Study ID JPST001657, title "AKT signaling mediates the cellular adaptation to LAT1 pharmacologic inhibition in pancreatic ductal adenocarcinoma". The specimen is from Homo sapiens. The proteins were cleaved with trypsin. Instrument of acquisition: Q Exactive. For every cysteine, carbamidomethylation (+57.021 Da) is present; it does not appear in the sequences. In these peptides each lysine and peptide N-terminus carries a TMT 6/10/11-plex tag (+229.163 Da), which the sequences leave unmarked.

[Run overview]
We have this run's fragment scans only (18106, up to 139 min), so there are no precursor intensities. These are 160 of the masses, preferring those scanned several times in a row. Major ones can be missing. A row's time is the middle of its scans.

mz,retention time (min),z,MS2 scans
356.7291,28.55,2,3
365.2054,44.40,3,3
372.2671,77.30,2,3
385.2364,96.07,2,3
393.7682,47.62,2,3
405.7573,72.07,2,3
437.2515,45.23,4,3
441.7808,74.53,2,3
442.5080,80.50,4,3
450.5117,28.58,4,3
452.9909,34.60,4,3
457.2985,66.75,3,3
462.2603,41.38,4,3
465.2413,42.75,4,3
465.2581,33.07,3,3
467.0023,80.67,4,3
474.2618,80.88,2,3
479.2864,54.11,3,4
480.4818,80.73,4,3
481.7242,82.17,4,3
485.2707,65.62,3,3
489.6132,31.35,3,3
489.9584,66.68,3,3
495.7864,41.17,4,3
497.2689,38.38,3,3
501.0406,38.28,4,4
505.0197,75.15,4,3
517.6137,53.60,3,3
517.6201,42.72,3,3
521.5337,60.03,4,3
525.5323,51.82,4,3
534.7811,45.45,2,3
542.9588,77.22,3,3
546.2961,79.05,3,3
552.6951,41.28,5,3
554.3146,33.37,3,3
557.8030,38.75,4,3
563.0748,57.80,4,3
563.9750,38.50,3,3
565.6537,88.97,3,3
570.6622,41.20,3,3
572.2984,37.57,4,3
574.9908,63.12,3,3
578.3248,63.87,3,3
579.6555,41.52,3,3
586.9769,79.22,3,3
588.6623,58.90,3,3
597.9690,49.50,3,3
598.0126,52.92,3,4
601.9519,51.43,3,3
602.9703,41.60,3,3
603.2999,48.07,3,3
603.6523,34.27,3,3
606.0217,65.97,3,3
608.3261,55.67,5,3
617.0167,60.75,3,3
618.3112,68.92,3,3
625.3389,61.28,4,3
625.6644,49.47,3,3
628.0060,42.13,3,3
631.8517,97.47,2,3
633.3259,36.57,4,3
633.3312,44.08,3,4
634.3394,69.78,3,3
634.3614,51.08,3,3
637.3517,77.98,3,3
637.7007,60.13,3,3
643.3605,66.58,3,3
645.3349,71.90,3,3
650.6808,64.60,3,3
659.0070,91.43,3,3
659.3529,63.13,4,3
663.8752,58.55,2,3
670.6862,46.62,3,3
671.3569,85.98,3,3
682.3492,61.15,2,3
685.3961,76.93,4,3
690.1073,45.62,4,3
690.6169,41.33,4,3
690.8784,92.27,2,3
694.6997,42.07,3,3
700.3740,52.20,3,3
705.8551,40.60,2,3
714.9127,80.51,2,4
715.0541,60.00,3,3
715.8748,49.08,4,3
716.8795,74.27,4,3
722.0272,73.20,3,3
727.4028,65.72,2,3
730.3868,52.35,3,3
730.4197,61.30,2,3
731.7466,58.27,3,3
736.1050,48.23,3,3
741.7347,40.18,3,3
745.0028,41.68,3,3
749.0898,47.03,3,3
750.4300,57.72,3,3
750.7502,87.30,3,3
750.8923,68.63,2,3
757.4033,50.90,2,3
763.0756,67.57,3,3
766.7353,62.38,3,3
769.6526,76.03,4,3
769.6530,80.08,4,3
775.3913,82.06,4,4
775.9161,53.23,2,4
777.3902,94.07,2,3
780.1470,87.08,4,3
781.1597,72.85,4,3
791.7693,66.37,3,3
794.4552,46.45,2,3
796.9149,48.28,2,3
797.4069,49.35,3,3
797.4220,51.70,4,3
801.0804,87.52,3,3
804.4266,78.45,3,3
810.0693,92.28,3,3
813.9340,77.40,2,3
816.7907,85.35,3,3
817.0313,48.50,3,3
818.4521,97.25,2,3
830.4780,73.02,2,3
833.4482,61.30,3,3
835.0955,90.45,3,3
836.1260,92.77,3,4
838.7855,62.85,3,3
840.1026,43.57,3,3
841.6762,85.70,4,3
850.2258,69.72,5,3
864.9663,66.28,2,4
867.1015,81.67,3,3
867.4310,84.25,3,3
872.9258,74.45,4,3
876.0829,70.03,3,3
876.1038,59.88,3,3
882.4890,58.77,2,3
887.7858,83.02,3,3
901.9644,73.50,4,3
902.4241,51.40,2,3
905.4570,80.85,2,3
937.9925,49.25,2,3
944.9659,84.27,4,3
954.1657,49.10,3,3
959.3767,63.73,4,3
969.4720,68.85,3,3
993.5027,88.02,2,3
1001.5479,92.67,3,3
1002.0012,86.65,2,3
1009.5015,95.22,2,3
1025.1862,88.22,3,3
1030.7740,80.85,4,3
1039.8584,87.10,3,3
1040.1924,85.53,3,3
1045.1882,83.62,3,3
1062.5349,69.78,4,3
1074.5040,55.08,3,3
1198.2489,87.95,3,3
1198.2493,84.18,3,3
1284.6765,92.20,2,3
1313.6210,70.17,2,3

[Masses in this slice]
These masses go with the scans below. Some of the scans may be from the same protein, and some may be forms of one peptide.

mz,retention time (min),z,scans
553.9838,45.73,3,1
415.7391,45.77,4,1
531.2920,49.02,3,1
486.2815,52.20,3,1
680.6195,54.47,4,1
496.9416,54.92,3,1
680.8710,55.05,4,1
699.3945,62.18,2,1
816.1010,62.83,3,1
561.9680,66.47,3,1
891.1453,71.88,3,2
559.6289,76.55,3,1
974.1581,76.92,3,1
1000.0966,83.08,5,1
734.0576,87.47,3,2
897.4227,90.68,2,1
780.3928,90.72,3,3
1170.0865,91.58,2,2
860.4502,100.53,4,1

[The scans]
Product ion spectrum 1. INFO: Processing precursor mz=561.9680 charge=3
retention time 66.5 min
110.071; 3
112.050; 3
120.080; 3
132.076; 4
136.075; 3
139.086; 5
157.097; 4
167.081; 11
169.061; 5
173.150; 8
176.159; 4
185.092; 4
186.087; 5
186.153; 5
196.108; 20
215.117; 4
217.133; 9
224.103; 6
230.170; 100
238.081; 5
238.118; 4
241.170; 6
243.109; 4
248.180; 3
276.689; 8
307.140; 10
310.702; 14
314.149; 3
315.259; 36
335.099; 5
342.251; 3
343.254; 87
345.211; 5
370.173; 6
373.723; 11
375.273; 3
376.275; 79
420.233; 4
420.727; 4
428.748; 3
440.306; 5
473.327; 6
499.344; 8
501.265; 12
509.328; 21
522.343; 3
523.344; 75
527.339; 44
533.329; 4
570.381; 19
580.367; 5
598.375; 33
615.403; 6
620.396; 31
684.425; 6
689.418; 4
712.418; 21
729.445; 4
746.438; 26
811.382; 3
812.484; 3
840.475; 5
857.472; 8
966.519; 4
Annotated peaks: 376.275 y_1; 523.344 y_2; 620.396 y_3; 310.702 y_3++; 343.254 b_1; 440.306 b_2; 527.339 b_3; 598.375 b_4; 712.418 b_5; 840.475 b_6; 689.418 y_4-H3PO4; 345.211 y_4-H3PO4++; 746.438 y_5-H3PO4; 373.723 y_5-H3PO4++; 509.328 b_3-H2O; 580.367 b_4-H2O; 966.519 b_8-H3PO4; 315.259 a_1; 499.344 a_3; 570.381 a_4; 684.425 a_5; 812.484 a_6; 157.097 PS-CO internal; 167.081 PS-H2O internal; 185.092 PS internal; 186.087 AN internal; 243.109 NQ internal; 370.173 PSAN internal; 120.080 immonium F; 230.170 cleaved tag
Likeliest peptide: LPSANQGS[Phospho]PFK
Estimated confidence: 99%
From: N-acetyltransferase ESCO2 (ESCO2, Q56NI9)

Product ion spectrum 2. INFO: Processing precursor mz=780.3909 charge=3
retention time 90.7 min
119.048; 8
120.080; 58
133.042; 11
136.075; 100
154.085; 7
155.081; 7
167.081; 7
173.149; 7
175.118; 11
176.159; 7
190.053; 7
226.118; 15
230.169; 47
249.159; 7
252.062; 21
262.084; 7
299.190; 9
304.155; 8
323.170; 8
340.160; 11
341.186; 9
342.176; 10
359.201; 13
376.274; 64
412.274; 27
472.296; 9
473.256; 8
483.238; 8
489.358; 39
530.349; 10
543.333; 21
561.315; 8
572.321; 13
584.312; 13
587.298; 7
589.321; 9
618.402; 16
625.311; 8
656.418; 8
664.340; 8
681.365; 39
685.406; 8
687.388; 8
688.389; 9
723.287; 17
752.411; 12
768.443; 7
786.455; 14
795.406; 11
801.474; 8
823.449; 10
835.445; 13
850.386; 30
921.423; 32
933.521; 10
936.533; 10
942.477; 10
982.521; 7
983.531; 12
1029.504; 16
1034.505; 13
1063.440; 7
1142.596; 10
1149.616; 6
Annotated peaks: 175.118 y_1; 359.201 y_3; 584.312 y_5; 681.365 y_6; 341.186 y_6++; 795.406 y_7; 942.477 y_8; 1029.504 y_9; 1142.596 y_10; 850.386 b_6; 921.423 b_7; 1034.505 b_8; 342.176 y_3-NH3; 664.340 y_6-NH3; 412.274 b_2-H3PO4; 752.411 b_6-H3PO4; 823.449 b_7-H3PO4; 936.533 b_8-H3PO4; 226.118 PQ internal; 323.170 PPQ internal; 120.080 immonium F; 136.075 immonium Y; 230.169 cleaved tag
Likeliest peptide: S[Phospho]LPAGDALYLSFNPPQPSR
Estimated confidence: 99%
From: Rho guanine nucleotide exchange factor 2 (ARHGEF2, Q92974)

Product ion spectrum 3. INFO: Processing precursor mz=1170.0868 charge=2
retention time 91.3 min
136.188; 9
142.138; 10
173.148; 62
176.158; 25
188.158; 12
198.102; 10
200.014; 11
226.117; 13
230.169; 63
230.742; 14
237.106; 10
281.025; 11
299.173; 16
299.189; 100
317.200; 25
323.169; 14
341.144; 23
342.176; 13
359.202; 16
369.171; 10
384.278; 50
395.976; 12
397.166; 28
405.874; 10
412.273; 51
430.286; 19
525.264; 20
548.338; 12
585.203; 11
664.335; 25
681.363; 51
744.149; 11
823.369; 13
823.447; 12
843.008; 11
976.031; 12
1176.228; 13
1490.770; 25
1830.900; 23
Annotated peaks: 359.202 y_3; 681.363 y_6; 397.166 b_1; 342.176 y_3-NH3; 664.335 y_6-NH3; 412.273 b_2-H3PO4; 823.447 b_7-H3PO4; 369.171 a_1; 226.117 PAG internal; 323.169 PPQ internal; 341.144 PAGD internal; 525.264 PAGDAL internal; 230.169 cleaved tag
Likeliest peptide: S[Phospho]LPAGDALYLSFNPPQPSR
Estimated confidence: 90%
From: Rho guanine nucleotide exchange factor 2 (ARHGEF2, Q92974)

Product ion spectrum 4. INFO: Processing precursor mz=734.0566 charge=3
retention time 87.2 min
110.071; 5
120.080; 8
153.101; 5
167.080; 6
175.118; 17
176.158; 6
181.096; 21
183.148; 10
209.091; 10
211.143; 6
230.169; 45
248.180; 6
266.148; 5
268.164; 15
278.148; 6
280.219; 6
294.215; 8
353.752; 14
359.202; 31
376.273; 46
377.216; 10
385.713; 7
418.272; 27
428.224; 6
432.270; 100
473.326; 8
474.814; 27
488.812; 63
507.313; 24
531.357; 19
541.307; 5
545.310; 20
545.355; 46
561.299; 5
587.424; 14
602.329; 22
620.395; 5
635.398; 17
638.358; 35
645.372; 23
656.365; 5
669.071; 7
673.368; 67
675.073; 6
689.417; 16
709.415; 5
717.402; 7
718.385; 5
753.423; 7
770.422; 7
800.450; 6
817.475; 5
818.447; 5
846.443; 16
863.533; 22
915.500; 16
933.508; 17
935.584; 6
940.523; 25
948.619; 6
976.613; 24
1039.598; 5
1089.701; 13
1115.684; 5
Annotated peaks: 175.118 y_1; 359.202 y_3; 587.424 b_1; 294.215 b_1++; 863.533 b_3; 432.270 b_3++; 976.613 b_4; 488.812 b_4++; 1089.701 b_5; 545.355 b_5++; 428.224 y_4-H3PO4; 541.307 y_5-H3PO4; 638.358 y_6-H3PO4; 635.398 b_7-H3PO4++; 948.619 a_4; 120.080 immonium F; 230.169 cleaved tag
Likeliest peptide: KFELLPT[Phospho]PPLS[Phospho]PSR
Estimated confidence: 98%
From: Myc proto-oncogene protein (MYC, P01106) (or a close relative)

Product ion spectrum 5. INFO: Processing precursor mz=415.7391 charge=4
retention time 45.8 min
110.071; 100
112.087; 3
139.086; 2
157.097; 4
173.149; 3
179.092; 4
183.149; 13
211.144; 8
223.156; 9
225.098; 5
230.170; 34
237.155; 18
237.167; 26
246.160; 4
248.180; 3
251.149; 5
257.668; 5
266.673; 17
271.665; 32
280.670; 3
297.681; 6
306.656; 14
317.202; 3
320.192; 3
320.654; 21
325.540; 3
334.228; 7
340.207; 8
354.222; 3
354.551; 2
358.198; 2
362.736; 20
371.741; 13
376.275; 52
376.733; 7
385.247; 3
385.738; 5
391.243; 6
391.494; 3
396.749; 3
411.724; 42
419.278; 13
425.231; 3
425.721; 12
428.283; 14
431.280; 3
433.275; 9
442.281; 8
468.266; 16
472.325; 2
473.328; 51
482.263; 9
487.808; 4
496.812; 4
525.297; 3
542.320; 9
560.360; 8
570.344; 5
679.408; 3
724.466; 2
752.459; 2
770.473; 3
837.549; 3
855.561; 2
Annotated peaks: 376.275 y_1; 473.328 y_2; 237.167 y_2++; 560.360 y_3; 317.202 b_1; 237.155 b_2++; 320.654 b_3++; 425.721 b_5++; 482.263 b_6++; 679.408 y_4-H2O; 340.207 y_4-H2O++; 396.749 y_5-H2O++; 542.320 b_3-H3PO4; 271.665 b_3-H3PO4++; 320.192 b_4-H3PO4++; 752.459 b_5-H3PO4; 376.733 b_5-H3PO4++; 433.275 b_6-H3PO4++; 391.243 prec-H3PO4++++; 183.149 PI-CO internal; 211.144 PI internal; 223.156 IH-CO internal; 225.098 HS internal; 251.149 IH internal; 110.071 immonium H; 112.087 immonium R-NH3; 230.170 cleaved tag; 391.494 prec-H3PO4++++ isotope
Likeliest peptide: SRS[Phospho]PIIHSPK
Estimated confidence: 99%
From: Pre-mRNA cleavage complex 2 protein Pcf11 (PCF11, O94913)

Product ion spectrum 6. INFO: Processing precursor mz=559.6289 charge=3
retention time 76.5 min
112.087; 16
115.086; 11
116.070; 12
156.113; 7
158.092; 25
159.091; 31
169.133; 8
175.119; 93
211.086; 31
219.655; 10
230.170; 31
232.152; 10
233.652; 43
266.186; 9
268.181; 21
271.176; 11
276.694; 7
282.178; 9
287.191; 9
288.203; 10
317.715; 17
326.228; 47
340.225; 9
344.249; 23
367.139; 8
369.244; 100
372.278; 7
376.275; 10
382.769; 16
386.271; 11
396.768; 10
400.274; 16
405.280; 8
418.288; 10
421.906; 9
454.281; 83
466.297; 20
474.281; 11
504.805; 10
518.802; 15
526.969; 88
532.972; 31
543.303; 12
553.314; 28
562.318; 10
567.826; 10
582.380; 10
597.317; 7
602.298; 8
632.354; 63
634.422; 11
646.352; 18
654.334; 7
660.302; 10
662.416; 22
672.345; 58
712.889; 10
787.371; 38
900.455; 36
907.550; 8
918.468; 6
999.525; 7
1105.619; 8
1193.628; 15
Annotated peaks: 175.119 y_1; 288.203 y_2; 474.281 y_3; 386.271 b_1; 340.225 b_4++; 396.768 b_5++; 907.550 b_6; 454.281 b_6++; 518.802 b_7++; 602.298 b_8++; 158.092 y_1-NH3; 271.176 y_2-NH3; 543.303 y_4-H3PO4; 672.345 y_5-H3PO4; 787.371 y_6-H3PO4; 900.455 y_7-H3PO4; 999.525 y_8-H3PO4; 1193.628 y_10-H3PO4; 597.317 y_10-H3PO4++; 466.297 b_2-NH3; 233.652 b_2-NH3++; 282.178 b_3-NH3++; 662.416 b_4-NH3; 1105.619 b_8-H3PO4; 553.314 b_8-H3PO4++; 646.352 b_9-H3PO4++; 526.969 prec-H3PO4+++; 112.087 immonium R-NH3; 159.091 immonium W; 230.170 cleaved tag
Likeliest peptide: RPPVLDES[Phospho]WIR
Estimated confidence: 99%
From: Isoform 8 of SUN domain-containing protein 1 (SUN1, O94901-9) (or a close relative)

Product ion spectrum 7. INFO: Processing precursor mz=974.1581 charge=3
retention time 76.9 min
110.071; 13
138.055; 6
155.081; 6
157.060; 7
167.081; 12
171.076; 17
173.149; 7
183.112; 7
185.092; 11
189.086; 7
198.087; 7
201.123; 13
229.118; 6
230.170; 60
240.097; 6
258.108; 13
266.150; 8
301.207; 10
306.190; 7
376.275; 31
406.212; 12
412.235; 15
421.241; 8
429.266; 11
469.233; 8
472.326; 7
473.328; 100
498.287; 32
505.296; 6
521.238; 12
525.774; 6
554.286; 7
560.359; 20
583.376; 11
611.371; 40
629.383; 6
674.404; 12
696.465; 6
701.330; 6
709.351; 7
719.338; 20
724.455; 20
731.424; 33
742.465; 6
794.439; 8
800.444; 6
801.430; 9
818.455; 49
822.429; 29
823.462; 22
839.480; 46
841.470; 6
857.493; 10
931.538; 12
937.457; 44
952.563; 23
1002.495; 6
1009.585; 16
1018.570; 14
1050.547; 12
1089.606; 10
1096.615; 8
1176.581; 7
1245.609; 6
Annotated peaks: 376.275 y_1; 473.328 y_2; 560.359 y_3; 674.404 y_4; 731.424 y_5; 818.455 y_6; 931.538 y_7; 1018.570 y_8; 1089.606 y_9; 301.207 b_1; 429.266 b_2; 709.351 b_4; 822.429 b_5; 937.457 b_6; 1050.547 b_7; 800.444 y_6-H2O; 801.430 y_6-NH3; 412.235 b_2-NH3; 498.287 b_3-H3PO4; 611.371 b_4-H3PO4; 724.455 b_5-H3PO4; 839.480 b_6-H3PO4; 952.563 b_7-H3PO4; 1009.585 b_8-H3PO4; 1096.615 b_9-H3PO4; 1176.581 b_9-H2O; 794.439 a_5; 167.081 SP-H2O internal; 171.076 ST-H2O internal; 183.112 SL-H2O internal; 185.092 SP internal; 189.086 ST internal; 201.123 SL internal; 229.118 ID internal; 230.170 cleaved tag
Likeliest peptide: AQS[Phospho]LIDLGSSSSTSSTASLSGNSPK
Estimated confidence: 99%
From: Intersectin-2 (ITSN2, Q9NZM3)

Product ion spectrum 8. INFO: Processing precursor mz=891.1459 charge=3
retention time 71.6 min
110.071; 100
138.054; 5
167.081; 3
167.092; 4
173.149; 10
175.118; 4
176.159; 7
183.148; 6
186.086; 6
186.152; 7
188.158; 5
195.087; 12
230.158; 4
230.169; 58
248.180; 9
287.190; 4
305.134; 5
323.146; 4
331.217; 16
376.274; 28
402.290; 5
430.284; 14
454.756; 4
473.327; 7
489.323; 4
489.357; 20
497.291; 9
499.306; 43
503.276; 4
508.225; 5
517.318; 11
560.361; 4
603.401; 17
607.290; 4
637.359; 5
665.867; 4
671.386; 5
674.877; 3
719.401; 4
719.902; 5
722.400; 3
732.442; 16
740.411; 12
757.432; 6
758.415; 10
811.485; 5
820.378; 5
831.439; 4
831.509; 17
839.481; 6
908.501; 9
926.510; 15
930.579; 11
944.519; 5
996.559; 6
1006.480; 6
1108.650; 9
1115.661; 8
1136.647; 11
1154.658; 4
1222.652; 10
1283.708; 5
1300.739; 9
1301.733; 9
Annotated peaks: 376.274 y_1; 489.357 y_2; 603.401 y_3; 732.442 y_4; 831.509 y_5; 930.579 y_6; 1115.661 y_8; 1300.739 y_10; 719.401 y_11++; 331.217 b_1; 430.284 b_2; 517.318 b_3; 671.386 b_5; 758.415 b_6; 1283.708 y_10-NH3; 499.306 b_3-H2O; 740.411 b_6-H2O; 839.481 b_7-H2O; 926.510 b_8-H3PO4; 1006.480 b_8-H2O; 1136.647 b_10-H3PO4; 637.359 b_11-H3PO4++; 665.867 b_12-H3PO4++; 402.290 a_2; 489.323 a_3; 167.092 HG-CO internal; 186.086 GQ internal; 195.087 HG internal; 323.146 HGQ internal; 110.071 immonium H; 230.169 cleaved tag; 719.902 y_11++ isotope; 1301.733 y_10 isotope
Likeliest peptide: TVSPGSVS[Phospho]PIHGQGQVVENLK
Estimated confidence: 45%
Close rivals: TVSPGS[Phospho]VSPIHGQGQVVENLK (45%); TVS[Phospho]PGSVSPIHGQGQVVENLK (10%)
The fragments leave the site open.
From: Intersectin-2 (ITSN2, Q9NZM3)

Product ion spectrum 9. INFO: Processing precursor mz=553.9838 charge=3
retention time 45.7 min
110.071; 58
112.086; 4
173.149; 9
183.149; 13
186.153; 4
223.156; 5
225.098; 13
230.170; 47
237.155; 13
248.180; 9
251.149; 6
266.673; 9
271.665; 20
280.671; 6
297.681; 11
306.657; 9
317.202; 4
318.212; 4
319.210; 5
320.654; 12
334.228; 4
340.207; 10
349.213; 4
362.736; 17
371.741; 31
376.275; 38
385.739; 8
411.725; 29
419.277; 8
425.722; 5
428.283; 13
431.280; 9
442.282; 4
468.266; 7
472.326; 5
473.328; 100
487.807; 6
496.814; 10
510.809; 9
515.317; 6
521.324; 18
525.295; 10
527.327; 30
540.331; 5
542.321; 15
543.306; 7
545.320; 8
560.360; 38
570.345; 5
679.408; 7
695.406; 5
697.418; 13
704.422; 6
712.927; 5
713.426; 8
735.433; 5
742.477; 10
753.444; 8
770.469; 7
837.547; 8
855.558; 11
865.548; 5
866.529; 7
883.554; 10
The same neutral mass as scan 5, in a different charge state and at about the same time. A modification may sit on another residue here, which would move the fragments between the two sites. Shared peaks include scan 5's b_1, b_2++, y_1 and y_2.
Annotated peaks: 376.275 y_1; 473.328 y_2; 317.202 b_1; 237.155 b_2++; 280.671 b_3++; 770.469 b_5; 385.739 b_5++; 883.554 b_6; 442.282 b_6++; 510.809 b_7++; 679.408 y_4-H3PO4; 340.207 y_4-H3PO4++; 542.321 b_3-H2O; 543.306 b_3-NH3; 271.665 b_3-H2O++; 753.444 b_5-NH3; 865.548 b_6-H2O; 866.529 b_6-NH3; 545.320 b_8-H3PO4++; 742.477 a_5; 855.558 a_6; 521.324 prec-H3PO4+++; 223.156 IH-CO internal; 251.149 IH internal; 110.071 immonium H; 112.086 immonium R-NH3; 230.170 cleaved tag
Likeliest peptide: SRSPIIHS[Phospho]PK
Estimated confidence: 85%
Close rivals: SRS[Phospho]PIIHSPK (10%)
The fragments leave the site open.
From: Pre-mRNA cleavage complex 2 protein Pcf11 (PCF11, O94913)

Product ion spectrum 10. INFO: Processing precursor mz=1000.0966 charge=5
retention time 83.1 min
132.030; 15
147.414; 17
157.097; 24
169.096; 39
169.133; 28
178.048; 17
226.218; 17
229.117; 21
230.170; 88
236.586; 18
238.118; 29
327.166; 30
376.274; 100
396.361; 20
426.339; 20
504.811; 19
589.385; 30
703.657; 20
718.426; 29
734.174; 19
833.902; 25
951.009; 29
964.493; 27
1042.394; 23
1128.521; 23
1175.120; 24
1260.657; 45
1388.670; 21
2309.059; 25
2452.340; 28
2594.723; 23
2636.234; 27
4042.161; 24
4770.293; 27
Annotated peaks: no ion series assigned
Likeliest peptide: not identified

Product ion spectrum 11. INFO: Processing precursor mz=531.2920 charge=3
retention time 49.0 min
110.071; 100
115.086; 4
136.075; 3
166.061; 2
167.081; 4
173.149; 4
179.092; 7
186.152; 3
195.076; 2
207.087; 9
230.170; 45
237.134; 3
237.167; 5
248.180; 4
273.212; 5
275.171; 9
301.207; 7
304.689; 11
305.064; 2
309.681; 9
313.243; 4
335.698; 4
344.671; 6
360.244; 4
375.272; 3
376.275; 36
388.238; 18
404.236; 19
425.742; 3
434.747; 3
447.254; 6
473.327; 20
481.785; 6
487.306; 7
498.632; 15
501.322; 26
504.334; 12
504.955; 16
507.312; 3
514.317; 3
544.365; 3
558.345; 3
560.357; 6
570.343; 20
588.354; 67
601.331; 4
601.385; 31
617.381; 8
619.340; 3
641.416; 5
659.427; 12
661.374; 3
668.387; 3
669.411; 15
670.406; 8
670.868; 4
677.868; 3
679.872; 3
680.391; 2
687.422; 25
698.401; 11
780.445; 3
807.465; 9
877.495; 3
Annotated peaks: 376.275 y_1; 504.334 y_2; 601.385 y_3; 301.207 b_1; 388.238 b_2; 501.322 b_3; 588.354 b_4; 687.422 b_5; 487.306 y_2-NH3; 670.406 y_4-H3PO4; 807.465 y_5-H3PO4; 404.236 y_5-H3PO4++; 570.343 b_4-H2O; 669.411 b_5-H2O; 447.254 b_7-H3PO4++; 273.212 a_1; 360.244 a_2; 473.327 a_3; 560.357 a_4; 659.427 a_5; 498.632 prec-H3PO4+++; 237.134 VH internal; 305.064 HS[Phospho] internal; 110.071 immonium H; 230.170 cleaved tag
Likeliest peptide: ASISVHS[Phospho]PQK
Estimated confidence: 99%
From: A-kinase anchor protein 10, mitochondrial (AKAP10, O43572)

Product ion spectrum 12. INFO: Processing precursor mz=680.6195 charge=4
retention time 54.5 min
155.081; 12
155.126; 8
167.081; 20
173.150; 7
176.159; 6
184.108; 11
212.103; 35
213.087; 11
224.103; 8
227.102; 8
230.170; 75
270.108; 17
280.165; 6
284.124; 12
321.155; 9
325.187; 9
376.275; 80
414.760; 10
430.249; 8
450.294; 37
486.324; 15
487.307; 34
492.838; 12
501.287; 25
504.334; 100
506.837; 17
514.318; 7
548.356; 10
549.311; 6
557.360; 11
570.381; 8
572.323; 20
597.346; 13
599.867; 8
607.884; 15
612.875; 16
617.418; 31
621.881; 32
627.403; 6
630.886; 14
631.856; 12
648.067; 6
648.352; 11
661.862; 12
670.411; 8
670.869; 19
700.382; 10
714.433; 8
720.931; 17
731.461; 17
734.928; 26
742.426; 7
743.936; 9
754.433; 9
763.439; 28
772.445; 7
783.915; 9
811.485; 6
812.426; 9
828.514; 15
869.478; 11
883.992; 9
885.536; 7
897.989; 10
Annotated peaks: 376.275 y_1; 504.334 y_2; 617.418 y_3; 731.461 y_4; 828.514 y_5; 414.760 y_5++; 885.536 y_6; 670.869 b_7++; 783.915 b_9++; 812.426 b_10++; 486.324 y_2-H2O; 487.307 y_2-NH3; 714.433 y_4-NH3; 811.485 y_5-NH3; 450.294 b_4-H3PO4++; 506.837 b_5-H3PO4++; 557.360 b_6-H3PO4++; 597.346 b_6-H2O++; 621.881 b_7-H3PO4++; 661.862 b_7-H2O++; 670.411 b_8-H3PO4++; 734.928 b_9-H3PO4++; 763.439 b_10-H3PO4++; 155.081 GP internal; 184.108 PN-CO internal; 212.103 PN internal; 227.102 EP internal; 284.124 PEG internal; 325.187 PNI internal; 230.170 cleaved tag
Likeliest peptide: KRSS[Phospho]ITEPEGPNGPNIQK
Estimated confidence: 70%
Close rivals: KRS[Phospho]SITEPEGPNGPNIQK (20%)
The fragments leave the site open.
From: Apoptosis-stimulating of p53 protein 2 (TP53BP2, Q13625)

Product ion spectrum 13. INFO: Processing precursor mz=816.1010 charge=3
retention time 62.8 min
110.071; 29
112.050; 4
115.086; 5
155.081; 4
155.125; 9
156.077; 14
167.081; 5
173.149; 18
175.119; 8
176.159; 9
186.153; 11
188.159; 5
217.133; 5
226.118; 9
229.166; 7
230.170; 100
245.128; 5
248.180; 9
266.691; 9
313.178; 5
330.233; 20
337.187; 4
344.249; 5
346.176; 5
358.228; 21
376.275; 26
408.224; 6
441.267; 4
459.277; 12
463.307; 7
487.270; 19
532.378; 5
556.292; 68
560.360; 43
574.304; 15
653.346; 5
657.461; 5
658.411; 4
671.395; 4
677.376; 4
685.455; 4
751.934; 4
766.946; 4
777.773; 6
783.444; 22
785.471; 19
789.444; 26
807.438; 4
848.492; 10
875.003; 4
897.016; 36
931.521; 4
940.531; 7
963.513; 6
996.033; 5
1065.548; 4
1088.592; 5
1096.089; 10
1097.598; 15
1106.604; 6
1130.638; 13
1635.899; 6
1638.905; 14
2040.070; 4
Annotated peaks: 376.275 y_1; 463.307 y_2; 560.360 y_3; 785.471 y_5; 1130.638 y_8; 848.492 y_14++; 897.016 y_15++; 358.228 b_1; 487.270 b_2; 671.395 y_4-NH3; 931.521 y_16-H3PO4++; 556.292 b_3-H3PO4; 653.346 b_4-H3PO4; 963.513 b_8-H3PO4; 330.233 a_1; 459.277 a_2; 783.444 prec-H3PO4+++; 217.133 PF-CO internal; 226.118 PQ internal; 245.128 PF internal; 337.187 PPAA internal; 346.176 PFT internal; 408.224 PPAAA internal; 230.170 cleaved tag
Likeliest peptide: QES[Phospho]PPAAAVRPFTPQPSK
Estimated confidence: 99%
From: Apoptosis-stimulating of p53 protein 2 (TP53BP2, Q13625)

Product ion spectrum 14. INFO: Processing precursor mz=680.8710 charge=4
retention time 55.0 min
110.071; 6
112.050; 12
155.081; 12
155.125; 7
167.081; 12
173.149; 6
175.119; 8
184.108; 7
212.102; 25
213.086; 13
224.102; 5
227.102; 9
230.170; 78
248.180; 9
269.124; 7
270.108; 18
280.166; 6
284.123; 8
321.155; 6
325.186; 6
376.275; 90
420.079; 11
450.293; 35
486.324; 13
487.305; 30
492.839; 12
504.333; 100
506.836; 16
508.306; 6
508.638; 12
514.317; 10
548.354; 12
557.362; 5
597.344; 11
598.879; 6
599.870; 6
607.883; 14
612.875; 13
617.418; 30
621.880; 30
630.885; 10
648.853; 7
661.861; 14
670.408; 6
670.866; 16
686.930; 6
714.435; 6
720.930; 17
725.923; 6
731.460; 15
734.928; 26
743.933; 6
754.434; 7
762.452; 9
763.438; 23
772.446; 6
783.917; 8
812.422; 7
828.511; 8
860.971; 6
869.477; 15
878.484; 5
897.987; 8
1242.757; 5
Annotated peaks: 376.275 y_1; 504.333 y_2; 617.418 y_3; 731.460 y_4; 828.511 y_5; 670.866 b_7++; 783.917 b_9++; 812.422 b_10++; 486.324 y_2-H2O; 487.305 y_2-NH3; 714.435 y_4-NH3; 450.293 b_4-H3PO4++; 506.836 b_5-H3PO4++; 557.362 b_6-H3PO4++; 597.344 b_6-H2O++; 1242.757 b_7-H3PO4; 621.880 b_7-H3PO4++; 661.861 b_7-H2O++; 670.408 b_8-H3PO4++; 734.928 b_9-H3PO4++; 763.438 b_10-H3PO4++; 869.477 b_12-H3PO4++; 897.987 b_13-H3PO4++; 155.081 GP internal; 184.108 PN-CO internal; 212.102 PN internal; 213.086 PN[Deamidated] internal; 227.102 EP internal; 269.124 GPN internal; 270.108 GPN[Deamidated] internal; 284.123 PEG internal; 325.186 PNI internal; 230.170 cleaved tag
Likeliest peptide: KRSS[Phospho]ITEPEGPN[Deamidated]GPNIQK
Estimated confidence: 90%
From: Apoptosis-stimulating of p53 protein 2 (TP53BP2, Q13625)

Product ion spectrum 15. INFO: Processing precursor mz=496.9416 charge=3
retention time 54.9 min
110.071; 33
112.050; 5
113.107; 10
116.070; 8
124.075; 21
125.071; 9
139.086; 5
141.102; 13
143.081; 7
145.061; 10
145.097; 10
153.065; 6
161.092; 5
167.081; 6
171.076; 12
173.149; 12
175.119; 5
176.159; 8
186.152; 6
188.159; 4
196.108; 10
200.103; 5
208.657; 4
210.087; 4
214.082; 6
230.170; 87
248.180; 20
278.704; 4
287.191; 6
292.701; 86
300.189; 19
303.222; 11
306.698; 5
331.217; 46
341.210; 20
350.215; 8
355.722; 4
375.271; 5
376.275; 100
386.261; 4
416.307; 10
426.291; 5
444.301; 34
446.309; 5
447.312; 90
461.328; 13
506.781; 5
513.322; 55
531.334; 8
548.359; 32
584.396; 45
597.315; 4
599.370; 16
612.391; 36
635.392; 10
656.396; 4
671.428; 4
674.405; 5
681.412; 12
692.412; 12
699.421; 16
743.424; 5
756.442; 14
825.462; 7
Annotated peaks: 376.275 y_1; 447.312 y_2; 548.359 y_3; 635.392 y_4; 692.412 y_5; 331.217 b_1; 444.301 b_2; 531.334 y_3-NH3; 674.405 y_5-H2O; 426.291 b_2-H2O; 513.322 b_3-H3PO4; 612.391 b_4-H3PO4; 699.421 b_5-H3PO4; 756.442 b_6-H3PO4; 303.222 a_1; 416.307 a_2; 145.061 SG internal; 230.170 cleaved tag
Likeliest peptide: TIS[Phospho]VSGSTAK
Estimated confidence: 95%
From: DmX-like protein 2 (DMXL2, Q8TDJ6)

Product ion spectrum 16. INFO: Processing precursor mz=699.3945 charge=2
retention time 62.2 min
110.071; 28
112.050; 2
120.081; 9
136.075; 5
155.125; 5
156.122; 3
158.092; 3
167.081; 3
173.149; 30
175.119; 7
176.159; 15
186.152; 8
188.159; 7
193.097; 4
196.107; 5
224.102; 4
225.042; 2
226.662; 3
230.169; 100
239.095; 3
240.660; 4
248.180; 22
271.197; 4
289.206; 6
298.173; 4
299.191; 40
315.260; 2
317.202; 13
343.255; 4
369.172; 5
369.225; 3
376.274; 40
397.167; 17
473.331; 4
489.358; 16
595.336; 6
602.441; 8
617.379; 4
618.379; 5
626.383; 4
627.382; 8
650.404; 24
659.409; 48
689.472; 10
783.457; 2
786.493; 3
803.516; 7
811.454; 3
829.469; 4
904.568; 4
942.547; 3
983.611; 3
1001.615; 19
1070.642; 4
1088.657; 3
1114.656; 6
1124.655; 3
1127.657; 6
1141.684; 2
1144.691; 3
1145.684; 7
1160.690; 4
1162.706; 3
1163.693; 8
Annotated peaks: 376.274 y_1; 489.358 y_2; 602.441 y_3; 689.472 y_4; 803.516 y_5; 904.568 y_6; 1001.615 y_7; 397.167 b_1; 786.493 y_5-NH3; 983.611 y_7-H2O; 811.454 b_6-H3PO4; 369.172 a_1; 650.404 prec-H3PO4++; 230.169 cleaved tag
Likeliest peptide: S[Phospho]PTNSLLK
Estimated confidence: 99%
From: Protein Tob2 (TOB2, Q14106)

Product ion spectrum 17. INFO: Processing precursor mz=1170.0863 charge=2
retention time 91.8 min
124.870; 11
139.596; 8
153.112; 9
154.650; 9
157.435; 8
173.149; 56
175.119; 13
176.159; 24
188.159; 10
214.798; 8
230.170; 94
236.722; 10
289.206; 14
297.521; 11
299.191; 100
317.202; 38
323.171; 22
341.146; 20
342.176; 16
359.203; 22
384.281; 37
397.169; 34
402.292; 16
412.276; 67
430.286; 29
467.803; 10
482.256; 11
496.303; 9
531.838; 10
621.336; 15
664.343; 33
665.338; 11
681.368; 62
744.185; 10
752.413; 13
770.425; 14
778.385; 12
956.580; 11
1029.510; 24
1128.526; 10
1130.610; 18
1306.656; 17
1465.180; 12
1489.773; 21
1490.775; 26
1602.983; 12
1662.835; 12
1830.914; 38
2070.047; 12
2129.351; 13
Same precursor as scan 3. Recurring here: that scan's b_1, y_3 and y_6.
Annotated peaks: 175.119 y_1; 359.203 y_3; 681.368 y_6; 1029.510 y_9; 1489.773 y_13; 397.169 b_1; 342.176 y_3-NH3; 664.343 y_6-NH3; 778.385 y_7-NH3; 412.276 b_2-H3PO4; 752.413 b_6-H3PO4; 482.256 a_2; 323.171 PPQ internal; 341.146 PAGD internal; 230.170 cleaved tag; 1490.775 y_13 isotope
Likeliest peptide: S[Phospho]LPAGDALYLSFNPPQPSR
Estimated confidence: 90%
From: Rho guanine nucleotide exchange factor 2 (ARHGEF2, Q92974)

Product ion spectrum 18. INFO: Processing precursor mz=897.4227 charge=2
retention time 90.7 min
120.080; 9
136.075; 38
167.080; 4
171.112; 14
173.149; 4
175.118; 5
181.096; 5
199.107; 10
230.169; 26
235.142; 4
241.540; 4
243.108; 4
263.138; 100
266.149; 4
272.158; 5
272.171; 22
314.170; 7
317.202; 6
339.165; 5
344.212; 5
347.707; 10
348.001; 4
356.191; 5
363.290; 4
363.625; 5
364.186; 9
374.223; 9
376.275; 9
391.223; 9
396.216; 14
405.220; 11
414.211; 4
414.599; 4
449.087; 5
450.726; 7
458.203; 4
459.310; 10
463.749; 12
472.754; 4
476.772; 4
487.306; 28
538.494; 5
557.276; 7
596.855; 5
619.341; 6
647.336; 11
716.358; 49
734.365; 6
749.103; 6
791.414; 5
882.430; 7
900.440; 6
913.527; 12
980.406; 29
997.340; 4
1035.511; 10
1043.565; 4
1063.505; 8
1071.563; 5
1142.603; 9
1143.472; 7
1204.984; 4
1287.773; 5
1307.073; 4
Annotated peaks: 263.138 y_2; 364.186 y_3; 317.202 b_1; 374.223 b_2; 487.306 b_3; 647.336 b_4; 716.358 b_5-H3PO4; 900.440 b_7-H3PO4; 980.406 b_7-H2O; 1063.505 b_8-H3PO4; 1143.472 b_8-H2O; 459.310 a_3; 619.341 a_4; 171.112 GL internal; 181.096 TP-H2O internal; 199.107 TP internal; 272.158 AVT internal; 120.080 immonium F; 136.075 immonium Y; 230.169 cleaved tag
Likeliest peptide: SGLCS[Phospho]PSYVAVTPF
Estimated confidence: 95%
From: Myc proto-oncogene protein (MYC, P01106)

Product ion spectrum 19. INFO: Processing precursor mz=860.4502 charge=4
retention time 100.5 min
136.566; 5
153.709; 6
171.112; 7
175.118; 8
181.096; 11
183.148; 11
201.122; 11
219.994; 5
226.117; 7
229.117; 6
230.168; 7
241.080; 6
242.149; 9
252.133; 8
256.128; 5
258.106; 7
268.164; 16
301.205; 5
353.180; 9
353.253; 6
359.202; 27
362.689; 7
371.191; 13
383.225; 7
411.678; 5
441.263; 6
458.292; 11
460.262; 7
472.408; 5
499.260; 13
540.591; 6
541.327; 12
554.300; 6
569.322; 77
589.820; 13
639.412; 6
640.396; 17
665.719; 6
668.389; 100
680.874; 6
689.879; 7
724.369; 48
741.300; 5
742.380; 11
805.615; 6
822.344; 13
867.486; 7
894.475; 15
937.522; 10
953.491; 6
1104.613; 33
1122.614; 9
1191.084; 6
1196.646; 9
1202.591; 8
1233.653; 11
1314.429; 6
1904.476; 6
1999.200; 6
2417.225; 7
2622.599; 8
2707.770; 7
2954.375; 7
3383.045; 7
Annotated peaks: 175.118 y_1; 359.202 y_3; 822.344 y_7; 411.678 y_7++; 1202.591 y_11; 441.263 b_3; 569.322 b_4; 668.389 b_5; 937.522 b_8; 1196.646 b_11; 499.260 y_5-H3PO4; 724.369 y_7-H3PO4; 362.689 y_7-H3PO4++; 894.475 y_9-H3PO4; 1104.613 y_11-H3PO4; 1233.653 y_12-H3PO4; 541.327 a_4; 640.396 a_5; 171.112 LG internal; 201.122 LS internal; 226.117 PQ internal; 229.117 EV internal; 242.149 LQ internal; 258.106 QE internal; 268.164 PLG internal; 353.180 ELQ-H2O internal; 371.191 ELQ internal; 230.168 cleaved tag
Likeliest peptide: GPGQVPTATSALSLELQEVEPLGLPQAS[Phospho]PSR
Estimated confidence: 90%
From: Enhancer of mRNA-decapping protein 4 (EDC4, Q6P2E9)

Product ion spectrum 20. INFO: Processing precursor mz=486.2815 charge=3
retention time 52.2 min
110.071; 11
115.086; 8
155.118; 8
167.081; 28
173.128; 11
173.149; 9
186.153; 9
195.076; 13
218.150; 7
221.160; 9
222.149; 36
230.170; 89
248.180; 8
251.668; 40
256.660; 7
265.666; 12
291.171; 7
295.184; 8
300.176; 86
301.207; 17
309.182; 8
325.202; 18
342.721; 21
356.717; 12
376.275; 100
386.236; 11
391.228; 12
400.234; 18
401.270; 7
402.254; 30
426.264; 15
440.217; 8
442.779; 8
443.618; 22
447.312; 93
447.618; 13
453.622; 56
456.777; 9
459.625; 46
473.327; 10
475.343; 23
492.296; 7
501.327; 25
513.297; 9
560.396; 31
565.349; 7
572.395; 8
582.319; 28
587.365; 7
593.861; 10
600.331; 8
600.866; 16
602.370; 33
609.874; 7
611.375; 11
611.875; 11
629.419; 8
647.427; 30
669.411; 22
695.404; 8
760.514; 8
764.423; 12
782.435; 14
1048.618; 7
Annotated peaks: 376.275 y_1; 447.312 y_2; 560.396 y_3; 647.427 y_4; 760.514 y_5; 222.149 b_2++; 265.666 b_3++; 629.419 y_4-H2O; 426.264 b_2-NH3; 513.297 b_3-NH3; 256.660 b_3-H2O++; 300.176 b_4-H3PO4++; 356.717 b_5-H3PO4++; 400.234 b_6-H3PO4++; 440.217 b_6-H2O++; 456.777 b_7-H3PO4++; 492.296 b_8-H3PO4++; 453.622 prec-H3PO4+++; 230.170 cleaved tag
Likeliest peptide: GRSS[Phospho]LSLAK
Estimated confidence: 95%
Close rivals: GRS[Phospho]SLSLAK (5%)
The fragments leave the site open.
From: Rho guanine nucleotide exchange factor 2 (ARHGEF2, Q92974)

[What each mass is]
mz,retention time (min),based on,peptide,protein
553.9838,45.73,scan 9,SRSPIIHS[Phospho]PK (site uncertain),PCF11
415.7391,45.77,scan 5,SRS[Phospho]PIIHSPK,PCF11
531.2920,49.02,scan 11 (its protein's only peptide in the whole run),ASISVHS[Phospho]PQK,AKAP10 (rests on one peptide)
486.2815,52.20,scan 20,GRSS[Phospho]LSLAK (site uncertain),ARHGEF2
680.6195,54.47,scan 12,KRSS[Phospho]ITEPEGPNGPNIQK (site uncertain),TP53BP2
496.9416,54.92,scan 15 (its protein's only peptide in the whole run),TIS[Phospho]VSGSTAK,DMXL2 (rests on one peptide)
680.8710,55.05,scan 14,KRSS[Phospho]ITEPEGPN[Deamidated]GPNIQK,TP53BP2
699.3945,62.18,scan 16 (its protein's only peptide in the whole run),S[Phospho]PTNSLLK,TOB2 (rests on one peptide)
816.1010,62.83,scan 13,QES[Phospho]PPAAAVRPFTPQPSK,TP53BP2
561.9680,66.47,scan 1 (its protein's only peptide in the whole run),LPSANQGS[Phospho]PFK,ESCO2 (rests on one peptide)
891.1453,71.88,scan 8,TVSPGSVS[Phospho]PIHGQGQVVENLK (site uncertain),ITSN2
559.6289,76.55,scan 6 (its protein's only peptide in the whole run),RPPVLDES[Phospho]WIR,SUN1 (or a close relative) (rests on one peptide)
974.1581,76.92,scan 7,AQS[Phospho]LIDLGSSSSTSSTASLSGNSPK,ITSN2
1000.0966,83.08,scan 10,not assigned,-
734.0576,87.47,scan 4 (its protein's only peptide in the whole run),KFELLPT[Phospho]PPLS[Phospho]PSR,MYC (or a close relative) (rests on one peptide)
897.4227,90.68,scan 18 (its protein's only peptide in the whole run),SGLCS[Phospho]PSYVAVTPF,MYC (rests on one peptide)
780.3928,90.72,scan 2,S[Phospho]LPAGDALYLSFNPPQPSR,ARHGEF2
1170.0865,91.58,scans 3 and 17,S[Phospho]LPAGDALYLSFNPPQPSR,ARHGEF2
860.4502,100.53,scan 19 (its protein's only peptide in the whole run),GPGQVPTATSALSLELQEVEPLGLPQAS[Phospho]PSR,EDC4 (rests on one peptide)

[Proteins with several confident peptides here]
- Scans 2, 3, 17 and 20: 2 peptides of Rho guanine nucleotide exchange factor 2 (ARHGEF2, Q92974). These scans cover residues 140-148 and 886-904 of its 986 residues.
- Scans 4 and 18: 2 peptides of Myc proto-oncogene protein (MYC, P01106). These scans cover residues 67-80 and 82-95 of its 454 residues. 1 of the peptides could also come from a close relative.
- Scans 7 and 8: 2 peptides of Intersectin-2 (ITSN2, Q9NZM3). These scans cover residues 208-232 and 882-902 of its 1697 residues.
- Scans 12, 13 and 14: 2 peptides of Apoptosis-stimulating of p53 protein 2 (TP53BP2, Q13625). These scans cover residues 574-591 and 734-751 of its 1128 residues.